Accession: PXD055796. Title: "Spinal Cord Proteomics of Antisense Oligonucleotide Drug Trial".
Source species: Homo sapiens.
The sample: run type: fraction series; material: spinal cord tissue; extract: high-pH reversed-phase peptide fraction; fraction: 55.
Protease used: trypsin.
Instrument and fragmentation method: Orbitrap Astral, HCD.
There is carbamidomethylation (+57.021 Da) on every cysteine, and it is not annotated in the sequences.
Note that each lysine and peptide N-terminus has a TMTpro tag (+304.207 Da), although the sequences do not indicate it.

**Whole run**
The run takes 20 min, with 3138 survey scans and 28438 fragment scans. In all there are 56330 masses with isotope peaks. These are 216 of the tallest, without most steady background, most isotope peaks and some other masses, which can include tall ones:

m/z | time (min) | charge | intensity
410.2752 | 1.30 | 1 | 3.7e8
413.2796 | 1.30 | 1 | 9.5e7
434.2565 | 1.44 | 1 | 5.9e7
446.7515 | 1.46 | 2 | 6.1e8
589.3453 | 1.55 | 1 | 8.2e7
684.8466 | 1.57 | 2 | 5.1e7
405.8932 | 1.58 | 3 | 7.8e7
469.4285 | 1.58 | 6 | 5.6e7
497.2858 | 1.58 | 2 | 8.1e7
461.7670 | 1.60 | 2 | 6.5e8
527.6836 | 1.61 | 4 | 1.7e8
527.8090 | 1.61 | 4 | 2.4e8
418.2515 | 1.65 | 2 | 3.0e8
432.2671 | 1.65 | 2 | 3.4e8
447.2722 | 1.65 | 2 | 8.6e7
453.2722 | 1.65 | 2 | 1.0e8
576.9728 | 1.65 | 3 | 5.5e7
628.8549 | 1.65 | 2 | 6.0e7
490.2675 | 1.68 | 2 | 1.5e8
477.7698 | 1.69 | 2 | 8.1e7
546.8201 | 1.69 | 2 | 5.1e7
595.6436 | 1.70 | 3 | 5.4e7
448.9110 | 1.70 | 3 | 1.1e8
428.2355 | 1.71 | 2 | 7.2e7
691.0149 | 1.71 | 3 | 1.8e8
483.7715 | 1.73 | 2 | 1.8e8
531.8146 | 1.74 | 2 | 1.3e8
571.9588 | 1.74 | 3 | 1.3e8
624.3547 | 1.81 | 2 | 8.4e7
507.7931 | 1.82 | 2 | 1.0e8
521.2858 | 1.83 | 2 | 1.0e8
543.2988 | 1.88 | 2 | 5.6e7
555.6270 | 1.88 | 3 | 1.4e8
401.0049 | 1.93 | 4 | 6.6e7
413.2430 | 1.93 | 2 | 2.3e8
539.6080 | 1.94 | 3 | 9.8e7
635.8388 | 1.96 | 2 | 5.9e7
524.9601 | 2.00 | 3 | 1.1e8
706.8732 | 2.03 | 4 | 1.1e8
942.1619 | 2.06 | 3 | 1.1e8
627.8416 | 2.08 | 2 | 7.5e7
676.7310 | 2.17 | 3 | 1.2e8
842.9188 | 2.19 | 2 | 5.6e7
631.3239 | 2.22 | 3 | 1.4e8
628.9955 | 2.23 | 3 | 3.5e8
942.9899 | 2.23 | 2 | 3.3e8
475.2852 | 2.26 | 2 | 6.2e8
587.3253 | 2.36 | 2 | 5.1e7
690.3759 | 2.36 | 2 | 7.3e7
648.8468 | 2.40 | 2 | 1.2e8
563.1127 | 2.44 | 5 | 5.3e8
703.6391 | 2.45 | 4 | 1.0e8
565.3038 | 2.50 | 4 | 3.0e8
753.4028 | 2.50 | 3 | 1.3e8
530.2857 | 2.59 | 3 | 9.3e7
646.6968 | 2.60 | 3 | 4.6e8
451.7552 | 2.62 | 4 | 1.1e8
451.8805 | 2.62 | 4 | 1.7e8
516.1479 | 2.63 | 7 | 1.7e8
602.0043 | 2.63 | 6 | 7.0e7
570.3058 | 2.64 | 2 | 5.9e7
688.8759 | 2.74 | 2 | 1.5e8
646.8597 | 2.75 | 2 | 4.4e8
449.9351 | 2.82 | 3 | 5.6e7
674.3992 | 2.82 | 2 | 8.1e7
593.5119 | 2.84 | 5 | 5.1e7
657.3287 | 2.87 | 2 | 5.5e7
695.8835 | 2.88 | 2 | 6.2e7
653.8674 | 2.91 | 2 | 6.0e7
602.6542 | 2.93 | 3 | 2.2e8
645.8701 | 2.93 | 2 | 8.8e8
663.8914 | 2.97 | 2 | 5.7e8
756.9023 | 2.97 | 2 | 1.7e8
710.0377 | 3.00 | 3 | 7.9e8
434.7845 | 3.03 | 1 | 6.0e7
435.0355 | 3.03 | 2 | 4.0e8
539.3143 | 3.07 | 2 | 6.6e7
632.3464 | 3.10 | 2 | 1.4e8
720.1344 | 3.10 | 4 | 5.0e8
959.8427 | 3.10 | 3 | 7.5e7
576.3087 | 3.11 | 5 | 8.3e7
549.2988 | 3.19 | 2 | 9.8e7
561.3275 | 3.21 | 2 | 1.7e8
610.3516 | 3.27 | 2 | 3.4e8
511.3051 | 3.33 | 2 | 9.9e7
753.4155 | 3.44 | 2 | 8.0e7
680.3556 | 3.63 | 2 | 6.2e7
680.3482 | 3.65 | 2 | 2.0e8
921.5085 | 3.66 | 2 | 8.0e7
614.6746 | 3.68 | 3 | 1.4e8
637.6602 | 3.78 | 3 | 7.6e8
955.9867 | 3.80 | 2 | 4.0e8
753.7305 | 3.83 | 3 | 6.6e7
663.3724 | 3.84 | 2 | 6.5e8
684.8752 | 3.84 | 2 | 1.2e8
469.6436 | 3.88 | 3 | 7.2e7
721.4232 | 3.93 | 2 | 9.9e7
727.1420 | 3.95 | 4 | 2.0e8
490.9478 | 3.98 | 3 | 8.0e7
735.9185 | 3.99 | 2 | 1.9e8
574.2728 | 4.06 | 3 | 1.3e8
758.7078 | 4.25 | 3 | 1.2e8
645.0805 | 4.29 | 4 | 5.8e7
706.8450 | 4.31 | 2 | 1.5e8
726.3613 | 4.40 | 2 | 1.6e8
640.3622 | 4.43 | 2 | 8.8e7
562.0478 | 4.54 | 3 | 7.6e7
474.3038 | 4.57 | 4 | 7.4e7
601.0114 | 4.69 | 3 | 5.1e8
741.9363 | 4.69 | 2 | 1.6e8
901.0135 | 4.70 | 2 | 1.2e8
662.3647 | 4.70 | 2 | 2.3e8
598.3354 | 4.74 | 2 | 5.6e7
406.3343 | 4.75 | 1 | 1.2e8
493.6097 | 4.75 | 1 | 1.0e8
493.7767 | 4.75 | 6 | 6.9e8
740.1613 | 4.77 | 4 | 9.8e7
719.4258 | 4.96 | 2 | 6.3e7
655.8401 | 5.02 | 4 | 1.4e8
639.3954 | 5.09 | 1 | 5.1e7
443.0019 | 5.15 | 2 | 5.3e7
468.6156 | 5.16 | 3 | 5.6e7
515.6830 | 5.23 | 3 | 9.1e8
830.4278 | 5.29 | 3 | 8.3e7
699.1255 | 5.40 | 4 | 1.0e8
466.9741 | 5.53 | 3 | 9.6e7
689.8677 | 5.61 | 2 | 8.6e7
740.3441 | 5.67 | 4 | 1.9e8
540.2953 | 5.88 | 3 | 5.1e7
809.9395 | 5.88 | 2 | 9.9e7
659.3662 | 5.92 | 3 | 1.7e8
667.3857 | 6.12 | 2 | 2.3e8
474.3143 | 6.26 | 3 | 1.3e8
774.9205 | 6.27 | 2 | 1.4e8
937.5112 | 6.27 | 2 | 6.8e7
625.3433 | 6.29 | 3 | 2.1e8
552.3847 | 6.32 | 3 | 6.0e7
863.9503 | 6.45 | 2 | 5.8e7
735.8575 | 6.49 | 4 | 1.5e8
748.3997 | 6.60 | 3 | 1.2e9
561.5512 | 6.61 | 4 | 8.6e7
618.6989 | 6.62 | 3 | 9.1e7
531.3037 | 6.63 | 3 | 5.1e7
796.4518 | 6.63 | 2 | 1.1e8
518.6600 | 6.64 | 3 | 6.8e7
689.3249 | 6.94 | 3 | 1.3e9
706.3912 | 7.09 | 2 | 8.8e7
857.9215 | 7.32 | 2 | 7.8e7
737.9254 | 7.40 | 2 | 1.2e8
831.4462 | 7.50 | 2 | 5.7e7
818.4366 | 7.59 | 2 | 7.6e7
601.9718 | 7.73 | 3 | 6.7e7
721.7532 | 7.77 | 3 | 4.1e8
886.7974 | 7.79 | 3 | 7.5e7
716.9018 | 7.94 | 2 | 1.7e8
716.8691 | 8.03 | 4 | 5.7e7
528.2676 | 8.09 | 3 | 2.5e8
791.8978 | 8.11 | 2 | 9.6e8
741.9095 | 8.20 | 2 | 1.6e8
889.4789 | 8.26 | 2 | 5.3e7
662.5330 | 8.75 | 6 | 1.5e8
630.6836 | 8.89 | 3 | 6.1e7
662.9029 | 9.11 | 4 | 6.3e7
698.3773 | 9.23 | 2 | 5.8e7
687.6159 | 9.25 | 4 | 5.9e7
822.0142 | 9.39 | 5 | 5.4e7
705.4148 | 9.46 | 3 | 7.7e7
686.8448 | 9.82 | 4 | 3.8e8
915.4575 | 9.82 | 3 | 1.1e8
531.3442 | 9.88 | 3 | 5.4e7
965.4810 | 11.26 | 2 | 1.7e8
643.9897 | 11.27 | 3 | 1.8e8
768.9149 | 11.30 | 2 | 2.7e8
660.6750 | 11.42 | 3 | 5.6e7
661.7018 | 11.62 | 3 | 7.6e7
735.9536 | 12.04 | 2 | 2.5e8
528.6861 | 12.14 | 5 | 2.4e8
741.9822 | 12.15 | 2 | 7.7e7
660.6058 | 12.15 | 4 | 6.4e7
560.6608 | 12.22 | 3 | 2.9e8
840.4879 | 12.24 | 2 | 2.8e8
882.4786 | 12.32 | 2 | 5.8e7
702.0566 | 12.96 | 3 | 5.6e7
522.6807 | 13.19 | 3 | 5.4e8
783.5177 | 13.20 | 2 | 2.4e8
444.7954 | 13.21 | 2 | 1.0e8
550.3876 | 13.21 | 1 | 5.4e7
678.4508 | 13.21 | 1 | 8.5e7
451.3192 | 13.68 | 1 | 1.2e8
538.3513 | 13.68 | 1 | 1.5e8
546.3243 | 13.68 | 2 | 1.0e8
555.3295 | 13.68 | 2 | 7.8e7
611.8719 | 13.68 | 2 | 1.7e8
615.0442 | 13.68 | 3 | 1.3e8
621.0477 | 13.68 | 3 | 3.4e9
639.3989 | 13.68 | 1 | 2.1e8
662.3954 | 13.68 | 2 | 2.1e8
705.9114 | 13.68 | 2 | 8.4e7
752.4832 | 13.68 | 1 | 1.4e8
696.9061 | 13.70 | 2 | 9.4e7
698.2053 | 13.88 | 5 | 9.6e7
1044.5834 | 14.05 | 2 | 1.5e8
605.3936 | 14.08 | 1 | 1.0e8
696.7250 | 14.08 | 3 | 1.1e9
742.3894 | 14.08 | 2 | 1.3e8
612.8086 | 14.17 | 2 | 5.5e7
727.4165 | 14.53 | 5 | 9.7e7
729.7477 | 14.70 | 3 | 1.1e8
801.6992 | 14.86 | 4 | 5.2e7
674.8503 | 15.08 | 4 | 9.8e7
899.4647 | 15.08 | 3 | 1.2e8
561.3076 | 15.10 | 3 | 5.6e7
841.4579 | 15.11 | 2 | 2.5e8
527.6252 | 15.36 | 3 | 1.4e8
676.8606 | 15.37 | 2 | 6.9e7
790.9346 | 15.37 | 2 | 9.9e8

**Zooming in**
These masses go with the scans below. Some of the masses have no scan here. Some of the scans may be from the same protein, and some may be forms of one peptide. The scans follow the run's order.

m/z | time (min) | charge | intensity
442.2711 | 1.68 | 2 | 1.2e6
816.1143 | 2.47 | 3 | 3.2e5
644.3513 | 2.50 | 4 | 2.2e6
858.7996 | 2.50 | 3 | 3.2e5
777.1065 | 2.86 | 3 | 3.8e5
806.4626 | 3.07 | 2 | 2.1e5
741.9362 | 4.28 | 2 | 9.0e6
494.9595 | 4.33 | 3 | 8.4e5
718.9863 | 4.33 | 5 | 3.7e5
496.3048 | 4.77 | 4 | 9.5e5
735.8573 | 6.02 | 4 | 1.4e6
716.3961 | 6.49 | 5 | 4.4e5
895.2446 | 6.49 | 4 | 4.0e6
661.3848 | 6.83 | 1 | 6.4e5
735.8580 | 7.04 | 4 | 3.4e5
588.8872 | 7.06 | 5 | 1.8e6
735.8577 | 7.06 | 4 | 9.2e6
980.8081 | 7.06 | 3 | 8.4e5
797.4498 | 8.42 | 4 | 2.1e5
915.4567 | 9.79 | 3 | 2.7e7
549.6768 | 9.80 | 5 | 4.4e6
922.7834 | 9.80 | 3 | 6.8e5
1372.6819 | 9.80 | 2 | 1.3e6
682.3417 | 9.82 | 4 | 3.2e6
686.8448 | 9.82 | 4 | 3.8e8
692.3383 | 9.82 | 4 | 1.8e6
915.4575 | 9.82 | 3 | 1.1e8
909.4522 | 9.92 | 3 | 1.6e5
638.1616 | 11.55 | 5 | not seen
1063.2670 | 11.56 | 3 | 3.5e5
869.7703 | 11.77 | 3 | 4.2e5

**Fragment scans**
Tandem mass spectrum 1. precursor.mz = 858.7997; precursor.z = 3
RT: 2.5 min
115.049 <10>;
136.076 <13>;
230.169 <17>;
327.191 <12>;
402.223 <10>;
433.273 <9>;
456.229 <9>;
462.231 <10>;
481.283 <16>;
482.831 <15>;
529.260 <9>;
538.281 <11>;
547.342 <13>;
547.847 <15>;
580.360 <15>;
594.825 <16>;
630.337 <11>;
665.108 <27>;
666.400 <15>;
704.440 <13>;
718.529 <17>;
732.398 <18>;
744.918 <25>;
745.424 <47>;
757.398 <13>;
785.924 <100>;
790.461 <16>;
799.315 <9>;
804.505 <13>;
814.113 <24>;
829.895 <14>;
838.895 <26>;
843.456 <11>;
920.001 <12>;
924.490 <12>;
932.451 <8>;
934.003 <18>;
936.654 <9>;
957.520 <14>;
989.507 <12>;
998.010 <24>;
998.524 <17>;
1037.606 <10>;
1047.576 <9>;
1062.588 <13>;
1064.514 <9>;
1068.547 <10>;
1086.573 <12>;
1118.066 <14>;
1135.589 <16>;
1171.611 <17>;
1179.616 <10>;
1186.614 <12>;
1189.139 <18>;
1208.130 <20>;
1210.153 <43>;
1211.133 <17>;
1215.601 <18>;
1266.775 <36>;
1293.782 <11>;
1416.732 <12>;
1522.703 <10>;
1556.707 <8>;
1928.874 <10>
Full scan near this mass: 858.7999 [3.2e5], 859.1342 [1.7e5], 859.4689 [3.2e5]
Proposed sequence: QKVEEHEETFEEK (99%)
From: Neurofilament medium polypeptide (NEFM, P07197)
Ion assignments: 744.918 (b7^2+) | 998.010 (b11^2+) | 1215.601 (y7) | 547.847 (b4^2+ 13C) | 482.831 (b3^2+) | 580.360 (y2) | 957.520 (y5) | 547.342 (b4^2+) | 924.490 (b10-H2O^2+) | 1086.573 (y6) | 989.507 (b11-NH3^2+) | 1068.547 (y6-H2O) | 433.273 (b1) | 936.654 (a3)

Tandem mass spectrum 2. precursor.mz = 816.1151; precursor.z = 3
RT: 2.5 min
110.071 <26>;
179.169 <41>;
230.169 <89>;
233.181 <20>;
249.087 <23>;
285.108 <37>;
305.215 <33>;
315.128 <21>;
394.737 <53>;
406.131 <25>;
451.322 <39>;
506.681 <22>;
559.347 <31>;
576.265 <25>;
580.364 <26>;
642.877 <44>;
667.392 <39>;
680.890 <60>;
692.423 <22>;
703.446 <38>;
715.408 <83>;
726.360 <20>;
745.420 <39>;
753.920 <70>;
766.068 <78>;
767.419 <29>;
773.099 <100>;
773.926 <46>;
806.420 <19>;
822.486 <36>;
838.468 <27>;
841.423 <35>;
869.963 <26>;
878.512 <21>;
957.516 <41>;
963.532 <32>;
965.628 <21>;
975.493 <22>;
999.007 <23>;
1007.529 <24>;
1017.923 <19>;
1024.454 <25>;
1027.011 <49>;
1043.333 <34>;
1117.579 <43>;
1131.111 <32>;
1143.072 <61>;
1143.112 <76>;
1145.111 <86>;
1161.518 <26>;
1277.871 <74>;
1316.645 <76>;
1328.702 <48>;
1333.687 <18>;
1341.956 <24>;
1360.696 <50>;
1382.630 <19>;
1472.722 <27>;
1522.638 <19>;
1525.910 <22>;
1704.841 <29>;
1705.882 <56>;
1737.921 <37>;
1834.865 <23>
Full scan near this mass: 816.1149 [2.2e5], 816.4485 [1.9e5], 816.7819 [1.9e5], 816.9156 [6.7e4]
Relative to scan 1, the neutral mass is about 128.05 Da lighter. The two peak together, so the shorter may have broken off the longer in the ion source. Shared peaks include scan 1's y2 and y5. Shifted by that mass, divided by the ion's charge: scan 1's b7^2+ to 680.890 (b6^2+ here).
Proposed sequence: KVEEHEETFEEK (65%); alternatively other (35%)
From: Neurofilament medium polypeptide (NEFM, P07197), if the peptide is right
Ion assignments: 680.890 (b6^2+) | 957.516 (y5) | 745.420 (b7^2+) | 451.322 (y1) | 1737.921 (b9) | 305.215 (tag ion) | 838.468 (y4-H2O) | 580.364 (y2) | 110.071 (immonium H) | 965.628 (b3)

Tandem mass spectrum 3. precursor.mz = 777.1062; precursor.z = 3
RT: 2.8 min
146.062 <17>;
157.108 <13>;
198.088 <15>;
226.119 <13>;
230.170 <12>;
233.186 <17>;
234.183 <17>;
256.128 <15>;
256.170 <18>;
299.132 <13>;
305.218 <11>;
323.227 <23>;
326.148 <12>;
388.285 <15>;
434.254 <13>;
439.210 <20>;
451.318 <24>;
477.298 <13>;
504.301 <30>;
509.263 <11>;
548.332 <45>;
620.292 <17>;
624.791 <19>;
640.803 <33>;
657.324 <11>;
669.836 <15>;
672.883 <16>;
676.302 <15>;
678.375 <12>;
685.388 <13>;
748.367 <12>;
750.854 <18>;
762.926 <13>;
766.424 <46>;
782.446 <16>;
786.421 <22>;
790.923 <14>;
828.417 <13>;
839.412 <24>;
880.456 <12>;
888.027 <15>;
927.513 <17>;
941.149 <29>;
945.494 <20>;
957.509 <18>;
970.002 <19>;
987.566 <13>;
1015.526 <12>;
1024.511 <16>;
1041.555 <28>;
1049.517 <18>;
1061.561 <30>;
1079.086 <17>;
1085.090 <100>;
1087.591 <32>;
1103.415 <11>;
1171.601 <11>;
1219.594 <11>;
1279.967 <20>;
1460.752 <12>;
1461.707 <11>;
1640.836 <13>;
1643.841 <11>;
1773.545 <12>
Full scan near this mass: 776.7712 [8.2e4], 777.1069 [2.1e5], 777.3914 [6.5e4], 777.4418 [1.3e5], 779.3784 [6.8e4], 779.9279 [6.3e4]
Proposed sequence: ATAPEVKEEEGEK (90%)
From: Neurofilament medium polypeptide (NEFM, P07197)
Ion assignments: 766.424 (y4) | 548.332 (b3) | 451.318 (y1) | 1024.511 (y6) | 782.446 (b9^2+) | 477.298 (b2)

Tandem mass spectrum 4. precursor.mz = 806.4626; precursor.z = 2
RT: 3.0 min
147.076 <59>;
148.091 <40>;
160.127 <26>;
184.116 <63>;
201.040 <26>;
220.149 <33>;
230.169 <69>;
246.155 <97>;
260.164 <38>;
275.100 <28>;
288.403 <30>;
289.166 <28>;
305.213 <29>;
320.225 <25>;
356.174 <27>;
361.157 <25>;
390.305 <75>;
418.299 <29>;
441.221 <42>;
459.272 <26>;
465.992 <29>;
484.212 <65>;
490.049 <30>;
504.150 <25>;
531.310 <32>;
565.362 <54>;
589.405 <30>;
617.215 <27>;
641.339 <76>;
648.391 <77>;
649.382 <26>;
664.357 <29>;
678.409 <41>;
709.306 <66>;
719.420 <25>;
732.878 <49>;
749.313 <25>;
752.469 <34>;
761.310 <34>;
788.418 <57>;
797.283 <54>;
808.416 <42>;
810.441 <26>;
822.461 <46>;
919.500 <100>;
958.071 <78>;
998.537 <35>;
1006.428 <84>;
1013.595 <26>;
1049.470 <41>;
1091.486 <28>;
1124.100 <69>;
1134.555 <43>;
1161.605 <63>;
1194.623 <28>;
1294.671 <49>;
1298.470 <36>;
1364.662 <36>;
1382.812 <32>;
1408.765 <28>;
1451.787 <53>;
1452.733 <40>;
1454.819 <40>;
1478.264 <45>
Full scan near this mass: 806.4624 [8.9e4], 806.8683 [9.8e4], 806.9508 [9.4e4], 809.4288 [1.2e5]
Proposed sequence: LTEAAEQNK (99%)
From: Neurofilament medium polypeptide (NEFM, P07197)
Ion assignments: 919.500 (b6) | 648.391 (b3) | 390.305 (a1) | 1161.605 (b8) | 565.362 (y2) | 822.461 (y4) | 305.213 (tag ion) | 418.299 (b1) | 1194.623 (y8) | 719.420 (b4)

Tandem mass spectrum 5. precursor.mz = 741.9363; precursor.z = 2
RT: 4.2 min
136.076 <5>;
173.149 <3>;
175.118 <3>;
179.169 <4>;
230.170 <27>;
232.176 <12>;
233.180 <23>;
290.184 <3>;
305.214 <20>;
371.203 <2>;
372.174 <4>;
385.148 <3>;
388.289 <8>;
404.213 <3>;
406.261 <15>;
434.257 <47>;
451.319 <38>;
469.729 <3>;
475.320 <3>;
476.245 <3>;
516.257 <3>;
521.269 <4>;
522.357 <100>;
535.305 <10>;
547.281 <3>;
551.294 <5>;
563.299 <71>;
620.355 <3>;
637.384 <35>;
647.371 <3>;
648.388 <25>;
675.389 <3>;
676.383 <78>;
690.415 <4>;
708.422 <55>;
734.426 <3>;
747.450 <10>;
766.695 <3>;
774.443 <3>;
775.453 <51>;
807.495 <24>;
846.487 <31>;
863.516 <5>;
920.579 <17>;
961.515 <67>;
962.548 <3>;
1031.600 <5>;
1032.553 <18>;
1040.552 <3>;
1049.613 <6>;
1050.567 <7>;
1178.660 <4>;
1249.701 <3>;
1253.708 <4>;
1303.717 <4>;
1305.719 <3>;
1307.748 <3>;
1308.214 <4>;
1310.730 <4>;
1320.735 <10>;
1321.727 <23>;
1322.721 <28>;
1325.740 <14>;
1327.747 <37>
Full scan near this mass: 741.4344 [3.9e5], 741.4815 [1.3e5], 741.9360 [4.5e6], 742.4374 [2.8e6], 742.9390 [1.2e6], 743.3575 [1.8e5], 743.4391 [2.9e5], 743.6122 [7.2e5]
Proposed sequence: EELVADAK (99%)
From: Neurofilament medium polypeptide (NEFM, P07197)
Ion assignments: 522.357 (y2) | 676.383 (b3) | 563.299 (b2) | 961.515 (b6) | 708.422 (y4) | 775.453 (b4) | 434.257 (b1) | 451.319 (y1) | 637.384 (y3) | 846.487 (b5) | 648.388 (a3) | 807.495 (y5) | 305.214 (tag ion) | 1032.553 (b7) | 920.579 (y6) | 406.261 (a1) | 535.305 (a2) | 1049.613 (y7) | 1031.600 (y7-H2O) | 690.415 (y4-H2O) | 620.355 (y3-NH3)

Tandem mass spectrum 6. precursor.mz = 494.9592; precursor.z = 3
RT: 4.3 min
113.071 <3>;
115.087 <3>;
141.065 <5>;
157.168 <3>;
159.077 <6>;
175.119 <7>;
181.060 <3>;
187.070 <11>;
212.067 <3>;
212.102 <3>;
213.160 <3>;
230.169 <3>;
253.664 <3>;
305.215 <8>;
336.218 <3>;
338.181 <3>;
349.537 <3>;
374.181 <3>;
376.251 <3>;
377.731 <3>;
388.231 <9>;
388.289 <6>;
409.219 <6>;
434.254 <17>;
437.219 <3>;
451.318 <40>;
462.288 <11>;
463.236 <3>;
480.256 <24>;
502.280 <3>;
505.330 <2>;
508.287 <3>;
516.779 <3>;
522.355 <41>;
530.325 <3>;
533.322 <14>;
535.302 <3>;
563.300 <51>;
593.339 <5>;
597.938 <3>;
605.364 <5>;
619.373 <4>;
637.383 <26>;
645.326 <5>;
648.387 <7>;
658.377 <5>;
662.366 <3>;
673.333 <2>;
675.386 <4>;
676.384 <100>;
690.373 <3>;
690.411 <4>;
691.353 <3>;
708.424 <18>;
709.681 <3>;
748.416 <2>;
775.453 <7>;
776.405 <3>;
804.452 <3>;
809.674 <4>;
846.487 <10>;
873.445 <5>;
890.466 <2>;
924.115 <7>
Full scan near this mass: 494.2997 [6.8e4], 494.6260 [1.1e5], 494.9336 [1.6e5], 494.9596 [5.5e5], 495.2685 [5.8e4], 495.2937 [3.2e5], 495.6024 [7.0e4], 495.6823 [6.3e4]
Same neutral mass as scan 5, at another charge and at about the same time. Recurring here: that scan's b2, b3, b4, b5, y1, y2, y3 and y4.
Proposed sequence: EELVADAK (99%)
From: Neurofilament medium polypeptide (NEFM, P07197)
Ion assignments: 676.384 (b3) | 563.300 (b2) | 522.355 (y2) | 451.318 (y1) | 637.383 (y3) | 708.424 (y4) | 434.254 (b1) | 187.070 (internal-AD) | 846.487 (b5) | 305.215 (tag ion) | 648.387 (a3) | 775.453 (b4) | 159.077 (internal-AD-CO) | 658.377 (b3-H2O) | 690.411 (y4-H2O) | 619.373 (y3-H2O) | 535.302 (a2) | 213.160 (internal-LV) | 505.330 (y2-NH3)

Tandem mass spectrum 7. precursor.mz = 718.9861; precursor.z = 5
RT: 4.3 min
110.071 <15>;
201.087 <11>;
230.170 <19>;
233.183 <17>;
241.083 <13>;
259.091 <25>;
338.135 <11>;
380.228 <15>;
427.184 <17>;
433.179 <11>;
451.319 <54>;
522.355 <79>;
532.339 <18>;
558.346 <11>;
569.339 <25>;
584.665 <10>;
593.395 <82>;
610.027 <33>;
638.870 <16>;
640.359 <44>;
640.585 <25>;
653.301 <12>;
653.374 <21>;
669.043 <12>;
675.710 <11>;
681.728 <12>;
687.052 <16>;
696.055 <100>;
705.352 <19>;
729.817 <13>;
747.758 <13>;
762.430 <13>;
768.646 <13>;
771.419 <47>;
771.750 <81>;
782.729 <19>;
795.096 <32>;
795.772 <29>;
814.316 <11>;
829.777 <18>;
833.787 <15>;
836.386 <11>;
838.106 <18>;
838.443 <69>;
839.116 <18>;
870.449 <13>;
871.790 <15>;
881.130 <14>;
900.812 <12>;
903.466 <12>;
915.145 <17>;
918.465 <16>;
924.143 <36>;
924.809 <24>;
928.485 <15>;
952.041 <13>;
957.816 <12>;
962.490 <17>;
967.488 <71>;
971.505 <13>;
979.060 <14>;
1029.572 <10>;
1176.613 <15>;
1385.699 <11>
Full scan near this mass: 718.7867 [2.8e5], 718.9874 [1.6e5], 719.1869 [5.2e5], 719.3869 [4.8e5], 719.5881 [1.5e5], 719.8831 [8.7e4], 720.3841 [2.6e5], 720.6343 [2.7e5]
Proposed sequence: KEAAEEKEEEPEAEEEEVAAK (99%)
From: Neurofilament medium polypeptide (NEFM, P07197)
Ion assignments: 696.055 (b10^3+) | 593.395 (y3) | 771.750 (b12^3+ 13C) | 522.355 (y2) | 451.319 (y1) | 771.419 (b12^3+) | 924.143 (b16^3+) | 610.027 (b8^3+) | 795.096 (b13^3+) | 569.339 (b5^2+) | 838.106 (b14^3+) | 427.184 (internal-EPEA) | 979.060 (b9^2+) | 881.130 (b15^3+) | 762.430 (internal-AEEK) | 1385.699 (b16^2+)

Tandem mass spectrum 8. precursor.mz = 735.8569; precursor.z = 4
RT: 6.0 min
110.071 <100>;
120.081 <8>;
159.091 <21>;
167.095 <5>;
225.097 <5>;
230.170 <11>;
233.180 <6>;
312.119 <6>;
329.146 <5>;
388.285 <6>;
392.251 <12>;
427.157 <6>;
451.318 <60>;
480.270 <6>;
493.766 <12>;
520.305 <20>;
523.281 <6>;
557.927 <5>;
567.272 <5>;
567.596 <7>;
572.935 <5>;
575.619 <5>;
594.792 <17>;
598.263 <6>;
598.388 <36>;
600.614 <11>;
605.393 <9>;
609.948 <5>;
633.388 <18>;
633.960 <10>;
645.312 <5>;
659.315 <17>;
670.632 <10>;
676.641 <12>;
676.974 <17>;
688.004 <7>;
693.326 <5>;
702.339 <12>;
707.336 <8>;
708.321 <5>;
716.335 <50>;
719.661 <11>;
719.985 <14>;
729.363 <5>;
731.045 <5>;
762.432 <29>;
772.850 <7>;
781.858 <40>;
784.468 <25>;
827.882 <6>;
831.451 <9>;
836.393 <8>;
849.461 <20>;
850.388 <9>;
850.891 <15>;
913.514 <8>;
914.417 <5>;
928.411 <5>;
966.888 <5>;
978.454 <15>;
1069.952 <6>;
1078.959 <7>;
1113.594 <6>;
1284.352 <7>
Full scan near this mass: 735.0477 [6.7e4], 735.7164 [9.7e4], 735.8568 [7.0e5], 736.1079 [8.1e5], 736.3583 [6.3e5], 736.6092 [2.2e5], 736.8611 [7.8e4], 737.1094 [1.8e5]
Proposed sequence: SQLESHSDQ(deam)NMHQAEEWFK (75%); alternatively SQLESHSDQN(deam)MHQAEEWFK (25%)
From: Neurofilament medium polypeptide (NEFM, P07197)
Ion assignments (best match): 110.071 (immonium H) | 451.318 (y1) | 716.335 (b10^2+) | 781.858 (b11^2+) | 598.388 (y2) | 762.432 (b4) | 784.468 (y3) | 159.091 (immonium W) | 849.461 (b5) | 520.305 (b2) | 633.388 (b3) | 659.315 (b9^2+) | 676.974 (b15^3+ 13C) | 594.792 (b8^2+) | 850.891 (b12^2+ 13C) | 392.251 (b1) | 493.766 (b6^2+) | 676.641 (b15^3+) | 719.661 (b16^3+) | 850.388 (b12^2+) | 831.451 (b5-H2O) | 605.393 (a3) | 707.336 (b10-H2O^2+) | 120.081 (immonium F) | 913.514 (y4) | 772.850 (b11-H2O^2+) | 427.157 (internal-SHSD) | 1113.594 (y6) | 225.097 (internal-SH) | 914.417 (b13^2+) | 329.146 (internal-QAE) | 609.948 (b13^3+)

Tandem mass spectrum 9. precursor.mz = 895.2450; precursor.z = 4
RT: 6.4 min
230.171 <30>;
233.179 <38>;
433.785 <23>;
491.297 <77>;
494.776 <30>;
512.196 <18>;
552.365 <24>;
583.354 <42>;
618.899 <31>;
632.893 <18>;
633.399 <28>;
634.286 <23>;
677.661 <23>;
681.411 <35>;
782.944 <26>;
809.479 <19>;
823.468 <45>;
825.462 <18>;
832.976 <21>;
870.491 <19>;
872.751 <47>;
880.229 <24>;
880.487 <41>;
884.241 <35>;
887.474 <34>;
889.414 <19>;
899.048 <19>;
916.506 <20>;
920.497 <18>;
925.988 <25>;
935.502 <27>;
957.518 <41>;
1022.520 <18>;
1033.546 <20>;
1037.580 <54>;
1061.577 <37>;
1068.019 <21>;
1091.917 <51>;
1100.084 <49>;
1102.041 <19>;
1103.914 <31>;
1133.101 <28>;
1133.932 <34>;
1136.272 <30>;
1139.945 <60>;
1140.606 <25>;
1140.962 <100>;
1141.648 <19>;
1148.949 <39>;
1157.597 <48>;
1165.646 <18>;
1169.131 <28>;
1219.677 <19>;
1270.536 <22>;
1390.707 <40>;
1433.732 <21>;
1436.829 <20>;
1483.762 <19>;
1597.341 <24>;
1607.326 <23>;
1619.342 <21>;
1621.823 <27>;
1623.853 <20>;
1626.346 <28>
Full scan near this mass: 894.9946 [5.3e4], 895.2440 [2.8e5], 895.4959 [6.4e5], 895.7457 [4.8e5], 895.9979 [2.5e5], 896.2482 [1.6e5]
Proposed sequence: KEDIAVN(deam)GEVEGKEEVEQETK (95%)
From: Neurofilament medium polypeptide (NEFM, P07197)
Ion assignments: 491.297 (b3^2+) | 1037.580 (y6) | 1100.084 (y14^2+) | 1157.597 (y15^2+) | 583.354 (b5^2+) | 957.518 (y11^2+) | 681.411 (y3) | 925.988 (b12^2+) | 552.365 (y2) | 433.785 (b2^2+) | 832.976 (b10^2+) | 1436.829 (b8) | 809.479 (y4) | 920.497 (y5-H2O) | 632.893 (b6^2+)

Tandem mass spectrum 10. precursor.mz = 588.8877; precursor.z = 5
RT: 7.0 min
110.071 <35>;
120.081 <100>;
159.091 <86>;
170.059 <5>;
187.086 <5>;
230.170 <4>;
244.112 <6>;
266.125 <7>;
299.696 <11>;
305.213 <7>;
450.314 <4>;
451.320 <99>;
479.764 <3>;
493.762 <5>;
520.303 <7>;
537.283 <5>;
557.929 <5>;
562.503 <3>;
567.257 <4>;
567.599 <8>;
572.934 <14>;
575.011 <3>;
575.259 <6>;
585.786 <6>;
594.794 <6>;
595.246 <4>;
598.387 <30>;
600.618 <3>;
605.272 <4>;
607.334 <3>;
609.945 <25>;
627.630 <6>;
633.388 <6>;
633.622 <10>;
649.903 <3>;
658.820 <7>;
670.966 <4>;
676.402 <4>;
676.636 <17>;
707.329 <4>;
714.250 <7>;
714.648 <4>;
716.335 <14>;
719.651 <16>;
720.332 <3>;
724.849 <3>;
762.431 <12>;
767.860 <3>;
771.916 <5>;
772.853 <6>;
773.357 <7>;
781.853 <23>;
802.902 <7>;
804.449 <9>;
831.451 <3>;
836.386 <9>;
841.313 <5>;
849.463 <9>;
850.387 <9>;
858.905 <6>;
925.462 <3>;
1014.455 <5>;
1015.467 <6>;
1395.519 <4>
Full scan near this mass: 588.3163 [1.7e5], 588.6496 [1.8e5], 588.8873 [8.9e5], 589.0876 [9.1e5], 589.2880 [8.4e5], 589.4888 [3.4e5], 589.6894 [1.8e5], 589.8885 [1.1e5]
Proposed sequence: SQLESHSDQN(deam)MHQAEEWFK (95%)
From: Neurofilament medium polypeptide (NEFM, P07197)
Ion assignments: 120.081 (immonium F) | 451.320 (y1) | 159.091 (immonium W) | 110.071 (immonium H) | 598.387 (y2) | 609.945 (b13^3+) | 781.853 (b11^2+) | 676.636 (b15^3+) | 719.651 (b16^3+) | 716.335 (b10^2+) | 762.431 (b4) | 299.696 (y2^2+) | 633.622 (b14^3+) | 849.463 (b5) | 850.387 (b12^2+) | 520.303 (b2) | 658.820 (b9^2+) | 305.213 (tag ion) | 266.125 (internal-HQ) | 773.357 (b11-H2O^2+ 13C) | 585.786 (b8-H2O^2+) | 772.853 (b11-H2O^2+) | 633.388 (b3) | 594.794 (b8^2+) | 1014.455 (b15^2+) | 493.762 (b6^2+) | 537.283 (b7^2+) | 707.329 (b10-H2O^2+) | 567.257 (b12^3+) | 831.451 (b5-H2O)

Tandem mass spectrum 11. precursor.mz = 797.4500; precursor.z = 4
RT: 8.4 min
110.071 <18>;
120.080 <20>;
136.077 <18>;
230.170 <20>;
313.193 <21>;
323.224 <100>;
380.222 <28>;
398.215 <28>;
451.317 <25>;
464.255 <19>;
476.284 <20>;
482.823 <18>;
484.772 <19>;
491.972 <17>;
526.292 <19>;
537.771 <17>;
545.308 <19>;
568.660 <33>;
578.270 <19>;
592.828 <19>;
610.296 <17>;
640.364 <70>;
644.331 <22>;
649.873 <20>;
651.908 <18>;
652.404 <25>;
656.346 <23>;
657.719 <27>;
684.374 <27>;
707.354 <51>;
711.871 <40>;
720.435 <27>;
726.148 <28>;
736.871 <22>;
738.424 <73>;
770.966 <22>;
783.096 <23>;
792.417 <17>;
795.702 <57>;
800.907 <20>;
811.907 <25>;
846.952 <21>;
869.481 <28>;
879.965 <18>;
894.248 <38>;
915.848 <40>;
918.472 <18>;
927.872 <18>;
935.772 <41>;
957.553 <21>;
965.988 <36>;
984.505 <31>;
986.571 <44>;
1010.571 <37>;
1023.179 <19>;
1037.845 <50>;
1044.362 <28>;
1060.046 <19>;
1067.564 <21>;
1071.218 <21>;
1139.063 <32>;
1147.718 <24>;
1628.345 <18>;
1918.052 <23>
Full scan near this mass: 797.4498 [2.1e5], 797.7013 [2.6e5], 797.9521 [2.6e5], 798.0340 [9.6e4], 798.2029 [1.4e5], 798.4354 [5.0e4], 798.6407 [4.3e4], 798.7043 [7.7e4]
Proposed sequence: FSTFAGSITGPLYTHRPPITISSK (90%)
From: Neurofilament medium polypeptide (NEFM, P07197)
Ion assignments: 640.364 (b3) | 568.660 (y12^3+) | 984.505 (b7-H2O) | 720.435 (y10^2+) | 657.719 (y15^3+) | 652.404 (y9^2+ 13C) | 451.317 (y1) | 770.966 (y11^2+) | 313.193 (y3^2+) | 957.553 (y14^2+) | 120.080 (immonium F) | 110.071 (immonium H) | 136.077 (immonium Y) | 651.908 (y9^2+)

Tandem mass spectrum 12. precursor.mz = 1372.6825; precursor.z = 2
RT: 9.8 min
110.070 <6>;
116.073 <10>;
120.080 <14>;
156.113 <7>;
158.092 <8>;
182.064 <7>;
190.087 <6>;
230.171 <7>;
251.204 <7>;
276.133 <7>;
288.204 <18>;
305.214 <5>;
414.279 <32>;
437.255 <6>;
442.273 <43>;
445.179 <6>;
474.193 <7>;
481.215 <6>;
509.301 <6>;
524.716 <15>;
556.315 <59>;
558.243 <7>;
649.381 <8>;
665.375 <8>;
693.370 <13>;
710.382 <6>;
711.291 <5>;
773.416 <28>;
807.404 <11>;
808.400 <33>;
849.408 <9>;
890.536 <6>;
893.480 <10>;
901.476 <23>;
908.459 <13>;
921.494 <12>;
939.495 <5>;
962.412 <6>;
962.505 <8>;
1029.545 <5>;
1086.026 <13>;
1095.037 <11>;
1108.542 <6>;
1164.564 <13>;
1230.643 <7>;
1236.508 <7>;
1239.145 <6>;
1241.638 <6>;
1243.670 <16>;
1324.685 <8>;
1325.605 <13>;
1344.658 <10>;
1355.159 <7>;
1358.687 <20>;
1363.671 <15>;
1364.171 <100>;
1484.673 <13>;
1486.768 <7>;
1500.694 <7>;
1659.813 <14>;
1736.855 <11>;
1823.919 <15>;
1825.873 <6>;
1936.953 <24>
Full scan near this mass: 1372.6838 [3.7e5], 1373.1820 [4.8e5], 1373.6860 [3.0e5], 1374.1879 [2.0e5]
Proposed sequence: HNHDLSSYQDTIQQLENELR (99%)
From: Neurofilament medium polypeptide (NEFM, P07197)
Ion assignments: 1364.171 (parent-NH3^2+) | 556.315 (b2) | 442.273 (b1) | 808.400 (b4) | 414.279 (a1) | 773.416 (y6) | 1936.953 (y16) | 901.476 (y7) | 1358.687 (y11) | 288.204 (y2) | 1243.670 (y10) | 1363.671 (parent-H2O^2+) | 1086.026 (y18-H2O^2+) | 693.370 (b3) | 1484.673 (b10-NH3) | 1164.564 (b17^2+) | 921.494 (b5) | 1736.855 (y14) | 1095.037 (y18^2+) | 849.408 (b12-H2O^2+) | 158.092 (y1-NH3) | 665.375 (a3) | 1486.768 (y12) | 1825.873 (b13-H2O) | 110.070 (immonium H) | 1029.545 (y8) | 305.214 (tag ion)

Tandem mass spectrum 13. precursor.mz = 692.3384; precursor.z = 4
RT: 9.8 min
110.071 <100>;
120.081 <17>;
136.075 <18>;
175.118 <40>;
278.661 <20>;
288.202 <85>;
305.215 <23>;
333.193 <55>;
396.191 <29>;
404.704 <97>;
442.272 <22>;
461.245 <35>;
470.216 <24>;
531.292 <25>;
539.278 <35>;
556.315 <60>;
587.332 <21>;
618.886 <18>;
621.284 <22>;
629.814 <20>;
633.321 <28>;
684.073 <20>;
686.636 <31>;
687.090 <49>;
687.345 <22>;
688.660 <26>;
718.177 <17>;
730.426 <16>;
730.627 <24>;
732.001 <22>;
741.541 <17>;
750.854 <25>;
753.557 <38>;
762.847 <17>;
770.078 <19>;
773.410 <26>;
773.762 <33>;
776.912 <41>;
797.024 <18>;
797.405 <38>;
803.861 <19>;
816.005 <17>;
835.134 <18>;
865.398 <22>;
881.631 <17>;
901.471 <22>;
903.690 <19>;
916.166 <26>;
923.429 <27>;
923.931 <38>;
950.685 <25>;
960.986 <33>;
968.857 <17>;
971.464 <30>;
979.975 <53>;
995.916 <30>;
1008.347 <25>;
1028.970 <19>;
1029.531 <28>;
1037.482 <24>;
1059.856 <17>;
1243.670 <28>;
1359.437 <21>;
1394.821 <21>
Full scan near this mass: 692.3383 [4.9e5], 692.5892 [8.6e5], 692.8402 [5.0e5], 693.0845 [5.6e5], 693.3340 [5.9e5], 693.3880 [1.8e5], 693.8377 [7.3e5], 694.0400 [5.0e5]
Against scan 12, the neutral mass is about 21.97 Da heavier. Recurring here: scan 12's b1, b2, y2, y6, y7, y8 and y10.
Proposed sequence: HNHDLSSYQDTIQQLENELR plus a sodium ion in place of a proton (+21.982 Da), site not determined (90%)
From: Neurofilament medium polypeptide (NEFM, P07197)
Ion assignments: 110.071 (immonium H) | 404.704 (b4^2+) | 288.202 (y2) | 556.315 (b2) | 979.975 (y16^2+) | 175.118 (y1) | 923.931 (y15^2+ 13C) | 539.278 (b7-H2O^2+) | 461.245 (b5^2+) | 971.464 (y16-NH3^2+) | 396.191 (b4-NH3^2+) | 1243.670 (y10) | 1029.531 (y8) | 923.429 (y15^2+) | 773.410 (y6) | 531.292 (y4) | 1037.482 (y17^2+) | 305.215 (tag ion) | 901.471 (y7) | 442.272 (b1) | 629.814 (b8^2+) | 278.661 (b2^2+) | 1028.970 (y17-NH3^2+) | 803.861 (b11-H2O^2+) | 136.075 (immonium Y)

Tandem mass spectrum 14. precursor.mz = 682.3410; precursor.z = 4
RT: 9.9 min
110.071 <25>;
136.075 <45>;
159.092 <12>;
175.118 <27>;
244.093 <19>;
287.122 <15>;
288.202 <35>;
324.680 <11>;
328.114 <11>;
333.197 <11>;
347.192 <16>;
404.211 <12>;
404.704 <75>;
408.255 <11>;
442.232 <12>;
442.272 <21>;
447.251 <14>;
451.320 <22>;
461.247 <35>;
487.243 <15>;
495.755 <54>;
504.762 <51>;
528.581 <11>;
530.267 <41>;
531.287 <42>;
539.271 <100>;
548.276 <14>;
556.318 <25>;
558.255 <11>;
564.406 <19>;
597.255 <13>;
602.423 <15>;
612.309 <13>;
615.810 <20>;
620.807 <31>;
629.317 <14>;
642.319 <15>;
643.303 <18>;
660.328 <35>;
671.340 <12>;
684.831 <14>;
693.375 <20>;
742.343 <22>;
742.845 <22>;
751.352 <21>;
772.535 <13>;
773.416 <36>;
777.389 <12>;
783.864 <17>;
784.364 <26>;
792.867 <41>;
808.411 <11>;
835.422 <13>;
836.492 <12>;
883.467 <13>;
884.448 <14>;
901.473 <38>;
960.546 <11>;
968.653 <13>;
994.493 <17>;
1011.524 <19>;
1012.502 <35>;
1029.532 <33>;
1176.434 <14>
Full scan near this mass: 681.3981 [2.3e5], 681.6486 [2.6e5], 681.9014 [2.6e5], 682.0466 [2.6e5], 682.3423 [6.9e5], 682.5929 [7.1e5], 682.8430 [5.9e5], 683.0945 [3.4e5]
Proposed sequence: no reliable match

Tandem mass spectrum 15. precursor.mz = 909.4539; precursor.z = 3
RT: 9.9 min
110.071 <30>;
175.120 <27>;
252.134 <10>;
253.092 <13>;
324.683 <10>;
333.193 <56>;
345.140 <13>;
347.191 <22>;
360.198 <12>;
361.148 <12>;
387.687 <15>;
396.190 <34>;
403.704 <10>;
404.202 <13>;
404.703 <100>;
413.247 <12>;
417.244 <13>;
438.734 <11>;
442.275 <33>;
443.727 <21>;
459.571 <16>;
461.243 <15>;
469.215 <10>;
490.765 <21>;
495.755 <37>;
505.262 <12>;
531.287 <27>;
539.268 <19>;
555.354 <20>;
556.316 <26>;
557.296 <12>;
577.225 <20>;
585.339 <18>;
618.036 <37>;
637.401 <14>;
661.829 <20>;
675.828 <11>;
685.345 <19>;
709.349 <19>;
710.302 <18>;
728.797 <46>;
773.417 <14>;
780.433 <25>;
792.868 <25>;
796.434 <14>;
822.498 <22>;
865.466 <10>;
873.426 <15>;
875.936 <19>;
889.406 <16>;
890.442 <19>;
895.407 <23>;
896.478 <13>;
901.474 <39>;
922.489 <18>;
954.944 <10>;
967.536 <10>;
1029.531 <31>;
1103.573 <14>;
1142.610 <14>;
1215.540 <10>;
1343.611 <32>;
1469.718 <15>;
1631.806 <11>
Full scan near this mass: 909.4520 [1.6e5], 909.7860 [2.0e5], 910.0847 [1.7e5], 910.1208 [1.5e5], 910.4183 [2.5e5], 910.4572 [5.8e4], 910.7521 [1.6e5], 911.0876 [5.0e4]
Compared with scan 12, this peptide measures about 18.01 Da lighter. Recurring here: scan 12's b1, b2, y6, y7 and y8.
Proposed sequence: HNHDLS(-h2o)SYQDTIQQLENELR (80%); alternatively HNHDLSS(-h2o)YQDTIQQLENELR (5%); alternatively other (15%)
From: Neurofilament medium polypeptide (NEFM, P07197)
Ion assignments (best match): 404.703 (b4^2+) | 901.474 (y7) | 495.755 (b6^2+) | 396.190 (b4-NH3^2+) | 442.275 (b1) | 1029.531 (y8) | 110.071 (immonium H) | 531.287 (y4) | 175.120 (y1) | 556.316 (b2) | 792.868 (b11^2+) | 347.191 (b3^2+) | 539.268 (b7^2+) | 1469.718 (y12-NH3) | 461.243 (b5^2+) | 1142.610 (y9) | 773.417 (y6) | 345.140 (internal-QDT) | 253.092 (internal-HD) | 417.244 (y3) | 675.828 (b9-H2O^2+) | 1631.806 (y13-H2O)

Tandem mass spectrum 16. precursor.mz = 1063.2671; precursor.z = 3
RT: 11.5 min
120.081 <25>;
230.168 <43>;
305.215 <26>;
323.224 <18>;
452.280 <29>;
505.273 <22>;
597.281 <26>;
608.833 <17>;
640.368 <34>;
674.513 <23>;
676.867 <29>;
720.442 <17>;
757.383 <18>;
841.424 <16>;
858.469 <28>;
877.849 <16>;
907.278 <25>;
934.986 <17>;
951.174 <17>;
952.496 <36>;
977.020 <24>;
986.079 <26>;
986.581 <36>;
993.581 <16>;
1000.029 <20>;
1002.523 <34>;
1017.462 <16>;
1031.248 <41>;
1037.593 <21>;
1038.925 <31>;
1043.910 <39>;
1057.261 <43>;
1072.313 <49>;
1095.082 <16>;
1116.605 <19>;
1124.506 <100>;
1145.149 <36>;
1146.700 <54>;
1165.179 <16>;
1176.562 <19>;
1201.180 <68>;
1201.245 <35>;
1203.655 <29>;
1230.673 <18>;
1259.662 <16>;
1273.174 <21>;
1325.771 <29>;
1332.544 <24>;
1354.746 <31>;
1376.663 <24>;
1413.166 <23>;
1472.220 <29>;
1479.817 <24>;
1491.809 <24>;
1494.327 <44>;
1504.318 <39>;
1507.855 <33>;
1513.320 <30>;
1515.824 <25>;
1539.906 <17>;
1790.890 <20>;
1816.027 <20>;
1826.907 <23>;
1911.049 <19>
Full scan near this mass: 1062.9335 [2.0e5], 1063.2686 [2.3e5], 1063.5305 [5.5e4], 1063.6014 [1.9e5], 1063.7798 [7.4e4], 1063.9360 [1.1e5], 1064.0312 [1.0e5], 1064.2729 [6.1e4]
Proposed sequence: FSTFAGSITGPLYTHRPPITISSK picked at isotope +1 (70%); alternatively other (30%)
From: Neurofilament medium polypeptide (NEFM, P07197), if the peptide is right
Ion assignments: 1146.700 (y8) | 1057.261 (parent-NH3^3+) | 986.581 (y15^2+ 13C) | 1002.523 (b7) | 640.368 (b3) | 452.280 (b1) | 858.469 (b5) | 305.215 (tag ion) | 986.079 (y15^2+) | 120.081 (immonium F) | 1273.174 (b21-NH3^2+) | 720.442 (y10^2+) | 1165.179 (y19^2+)

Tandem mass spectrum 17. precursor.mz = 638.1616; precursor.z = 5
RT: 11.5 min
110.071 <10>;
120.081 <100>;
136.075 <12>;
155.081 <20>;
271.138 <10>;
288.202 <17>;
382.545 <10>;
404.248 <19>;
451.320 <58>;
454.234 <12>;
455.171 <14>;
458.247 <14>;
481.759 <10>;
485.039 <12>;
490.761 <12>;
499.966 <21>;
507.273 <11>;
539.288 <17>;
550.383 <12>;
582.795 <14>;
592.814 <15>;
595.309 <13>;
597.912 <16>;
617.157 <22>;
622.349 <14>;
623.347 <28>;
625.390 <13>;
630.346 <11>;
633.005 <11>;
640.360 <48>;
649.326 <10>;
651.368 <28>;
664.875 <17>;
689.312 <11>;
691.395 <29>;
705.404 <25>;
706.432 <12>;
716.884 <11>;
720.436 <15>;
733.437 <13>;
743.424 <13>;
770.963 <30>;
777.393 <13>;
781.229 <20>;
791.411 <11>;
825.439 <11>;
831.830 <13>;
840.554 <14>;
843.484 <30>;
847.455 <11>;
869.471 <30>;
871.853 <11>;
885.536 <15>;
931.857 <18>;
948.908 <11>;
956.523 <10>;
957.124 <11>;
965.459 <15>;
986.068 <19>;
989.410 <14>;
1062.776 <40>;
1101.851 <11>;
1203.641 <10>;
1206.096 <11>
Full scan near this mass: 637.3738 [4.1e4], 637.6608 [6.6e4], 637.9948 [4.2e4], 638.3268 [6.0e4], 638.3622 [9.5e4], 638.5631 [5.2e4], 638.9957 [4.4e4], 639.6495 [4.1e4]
Same neutral mass as scan 11, at another charge, but 3 min later. The peaks in common include that scan's b3, y1, y10^2+ and y11^2+.
Proposed sequence: FSTFAGSITGPLYTHRPPITISSK (90%)
From: Neurofilament medium polypeptide (NEFM, P07197)
Ion assignments: 120.081 (immonium F) | 451.320 (y1) | 640.360 (b3) | 843.484 (y12-H2O^2+) | 770.963 (y11^2+) | 691.395 (y16^3+) | 986.068 (y15^2+) | 720.436 (y10^2+) | 622.349 (b3-H2O) | 625.390 (y3) | 136.075 (immonium Y) | 110.071 (immonium H)

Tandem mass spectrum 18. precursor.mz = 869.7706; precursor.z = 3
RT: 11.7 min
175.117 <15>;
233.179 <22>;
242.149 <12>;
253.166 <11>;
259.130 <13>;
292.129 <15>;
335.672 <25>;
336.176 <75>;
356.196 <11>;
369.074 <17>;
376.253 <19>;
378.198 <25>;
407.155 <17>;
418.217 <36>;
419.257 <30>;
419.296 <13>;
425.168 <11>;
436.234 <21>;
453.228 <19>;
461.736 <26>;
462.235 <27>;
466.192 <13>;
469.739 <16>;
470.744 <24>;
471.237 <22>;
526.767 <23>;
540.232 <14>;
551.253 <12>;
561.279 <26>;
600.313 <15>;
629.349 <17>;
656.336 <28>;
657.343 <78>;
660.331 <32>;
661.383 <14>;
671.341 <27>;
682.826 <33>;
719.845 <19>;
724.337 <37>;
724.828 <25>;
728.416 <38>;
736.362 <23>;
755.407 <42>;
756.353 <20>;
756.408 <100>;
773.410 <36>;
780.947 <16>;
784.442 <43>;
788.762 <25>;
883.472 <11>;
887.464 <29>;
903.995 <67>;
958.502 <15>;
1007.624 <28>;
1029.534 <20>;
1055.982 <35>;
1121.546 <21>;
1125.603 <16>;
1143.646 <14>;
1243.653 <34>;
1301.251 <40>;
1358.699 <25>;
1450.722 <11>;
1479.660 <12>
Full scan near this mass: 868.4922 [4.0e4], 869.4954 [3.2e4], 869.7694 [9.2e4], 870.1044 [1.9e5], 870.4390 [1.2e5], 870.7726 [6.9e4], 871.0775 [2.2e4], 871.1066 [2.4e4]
Relative to scan 12, this peptide measures about 137.06 Da lighter. Shared peaks include scan 12's y6, y8, y10 and y11. Shifted by that mass: scan 12's b2 to 419.257 (b1 here), b4 to 671.341 (b3 here), b5 to 784.442 (b4 here).
Proposed sequence: NHDLSSYQDTIQQLENELR (99%)
From: Neurofilament medium polypeptide (NEFM, P07197)
Ion assignments: 336.176 (b3^2+) | 784.442 (b4) | 755.407 (y6-H2O) | 724.337 (b10-H2O^2+) | 773.410 (y6) | 1243.653 (y10) | 682.826 (b9^2+) | 660.331 (y5) | 419.257 (b1) | 671.341 (b3) | 561.279 (b7^2+) | 378.198 (y6-H2O^2+) | 724.828 (b10-NH3^2+) | 1358.699 (y11) | 470.744 (b6-H2O^2+) | 471.237 (b6-NH3^2+) | 436.234 (b5^2+) | 1121.546 (b7) | 1029.534 (y8) | 407.155 (internal-YQD) | 1125.603 (y9-NH3) | 958.502 (b6) | 175.117 (y1) | 466.192 (internal-SSYQ) | 883.472 (y7-H2O)

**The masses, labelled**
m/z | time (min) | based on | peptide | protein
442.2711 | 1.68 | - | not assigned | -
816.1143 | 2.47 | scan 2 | KVEEHEETFEEK (uncertain) | NEFM, if the peptide is right
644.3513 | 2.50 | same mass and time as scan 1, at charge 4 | QKVEEHEETFEEK | NEFM
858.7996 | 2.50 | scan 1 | QKVEEHEETFEEK | NEFM
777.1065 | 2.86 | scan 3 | ATAPEVKEEEGEK | NEFM
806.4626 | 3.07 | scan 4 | LTEAAEQNK | NEFM
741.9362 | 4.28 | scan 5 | EELVADAK | NEFM
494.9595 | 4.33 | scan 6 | EELVADAK | NEFM
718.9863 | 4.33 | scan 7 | KEAAEEKEEEPEAEEEEVAAK | NEFM
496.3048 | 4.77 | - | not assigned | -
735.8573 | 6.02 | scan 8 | SQLESHSDQ(deam)NMHQAEEWFK (site uncertain) | NEFM
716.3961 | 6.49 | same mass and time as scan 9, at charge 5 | KEDIAVN(deam)GEVEGKEEVEQETK | NEFM
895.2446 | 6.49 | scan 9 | KEDIAVN(deam)GEVEGKEEVEQETK | NEFM
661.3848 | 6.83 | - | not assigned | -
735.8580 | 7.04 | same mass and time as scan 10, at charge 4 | SQLESHSDQN(deam)MHQAEEWFK | NEFM
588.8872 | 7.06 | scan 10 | SQLESHSDQN(deam)MHQAEEWFK | NEFM
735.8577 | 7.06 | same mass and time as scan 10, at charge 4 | SQLESHSDQN(deam)MHQAEEWFK | NEFM
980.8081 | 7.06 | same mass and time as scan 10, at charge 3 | SQLESHSDQN(deam)MHQAEEWFK | NEFM
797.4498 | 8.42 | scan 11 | FSTFAGSITGPLYTHRPPITISSK | NEFM
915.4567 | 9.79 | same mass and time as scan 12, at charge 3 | HNHDLSSYQDTIQQLENELR | NEFM
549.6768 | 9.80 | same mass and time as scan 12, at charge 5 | HNHDLSSYQDTIQQLENELR | NEFM
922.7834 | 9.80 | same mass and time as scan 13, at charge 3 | HNHDLSSYQDTIQQLENELR and a sodium ion in place of a proton (+21.982 Da), position not fixed by the fragments | NEFM
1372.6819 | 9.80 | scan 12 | HNHDLSSYQDTIQQLENELR | NEFM
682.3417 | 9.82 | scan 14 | not assigned | -
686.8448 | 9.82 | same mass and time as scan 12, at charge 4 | HNHDLSSYQDTIQQLENELR | NEFM
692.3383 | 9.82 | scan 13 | HNHDLSSYQDTIQQLENELR plus a sodium ion in place of a proton (+21.982 Da), site not determined | NEFM
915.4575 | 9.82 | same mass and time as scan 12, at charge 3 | HNHDLSSYQDTIQQLENELR | NEFM
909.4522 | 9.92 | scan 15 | HNHDLS(-h2o)SYQDTIQQLENELR (site uncertain) | NEFM
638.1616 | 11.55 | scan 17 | FSTFAGSITGPLYTHRPPITISSK | NEFM
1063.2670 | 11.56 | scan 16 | FSTFAGSITGPLYTHRPPITISSK picked at isotope +1 (uncertain) | NEFM, if the peptide is right
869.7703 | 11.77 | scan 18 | NHDLSSYQDTIQQLENELR | NEFM

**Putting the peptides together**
- Scans 1, 3, 4, 5, 6, 7, 8, 9, 10, 11, 12, 13, 15, 17 and 18: 10 peptides of Neurofilament medium polypeptide (NEFM, P07197). These scans cover residues 275-293, 299-307, 352-371, 412-435, 489-509, 515-527, 599-606, 797-817 and 881-893 of its 916 residues. Scans 2 and 16 may belong here too.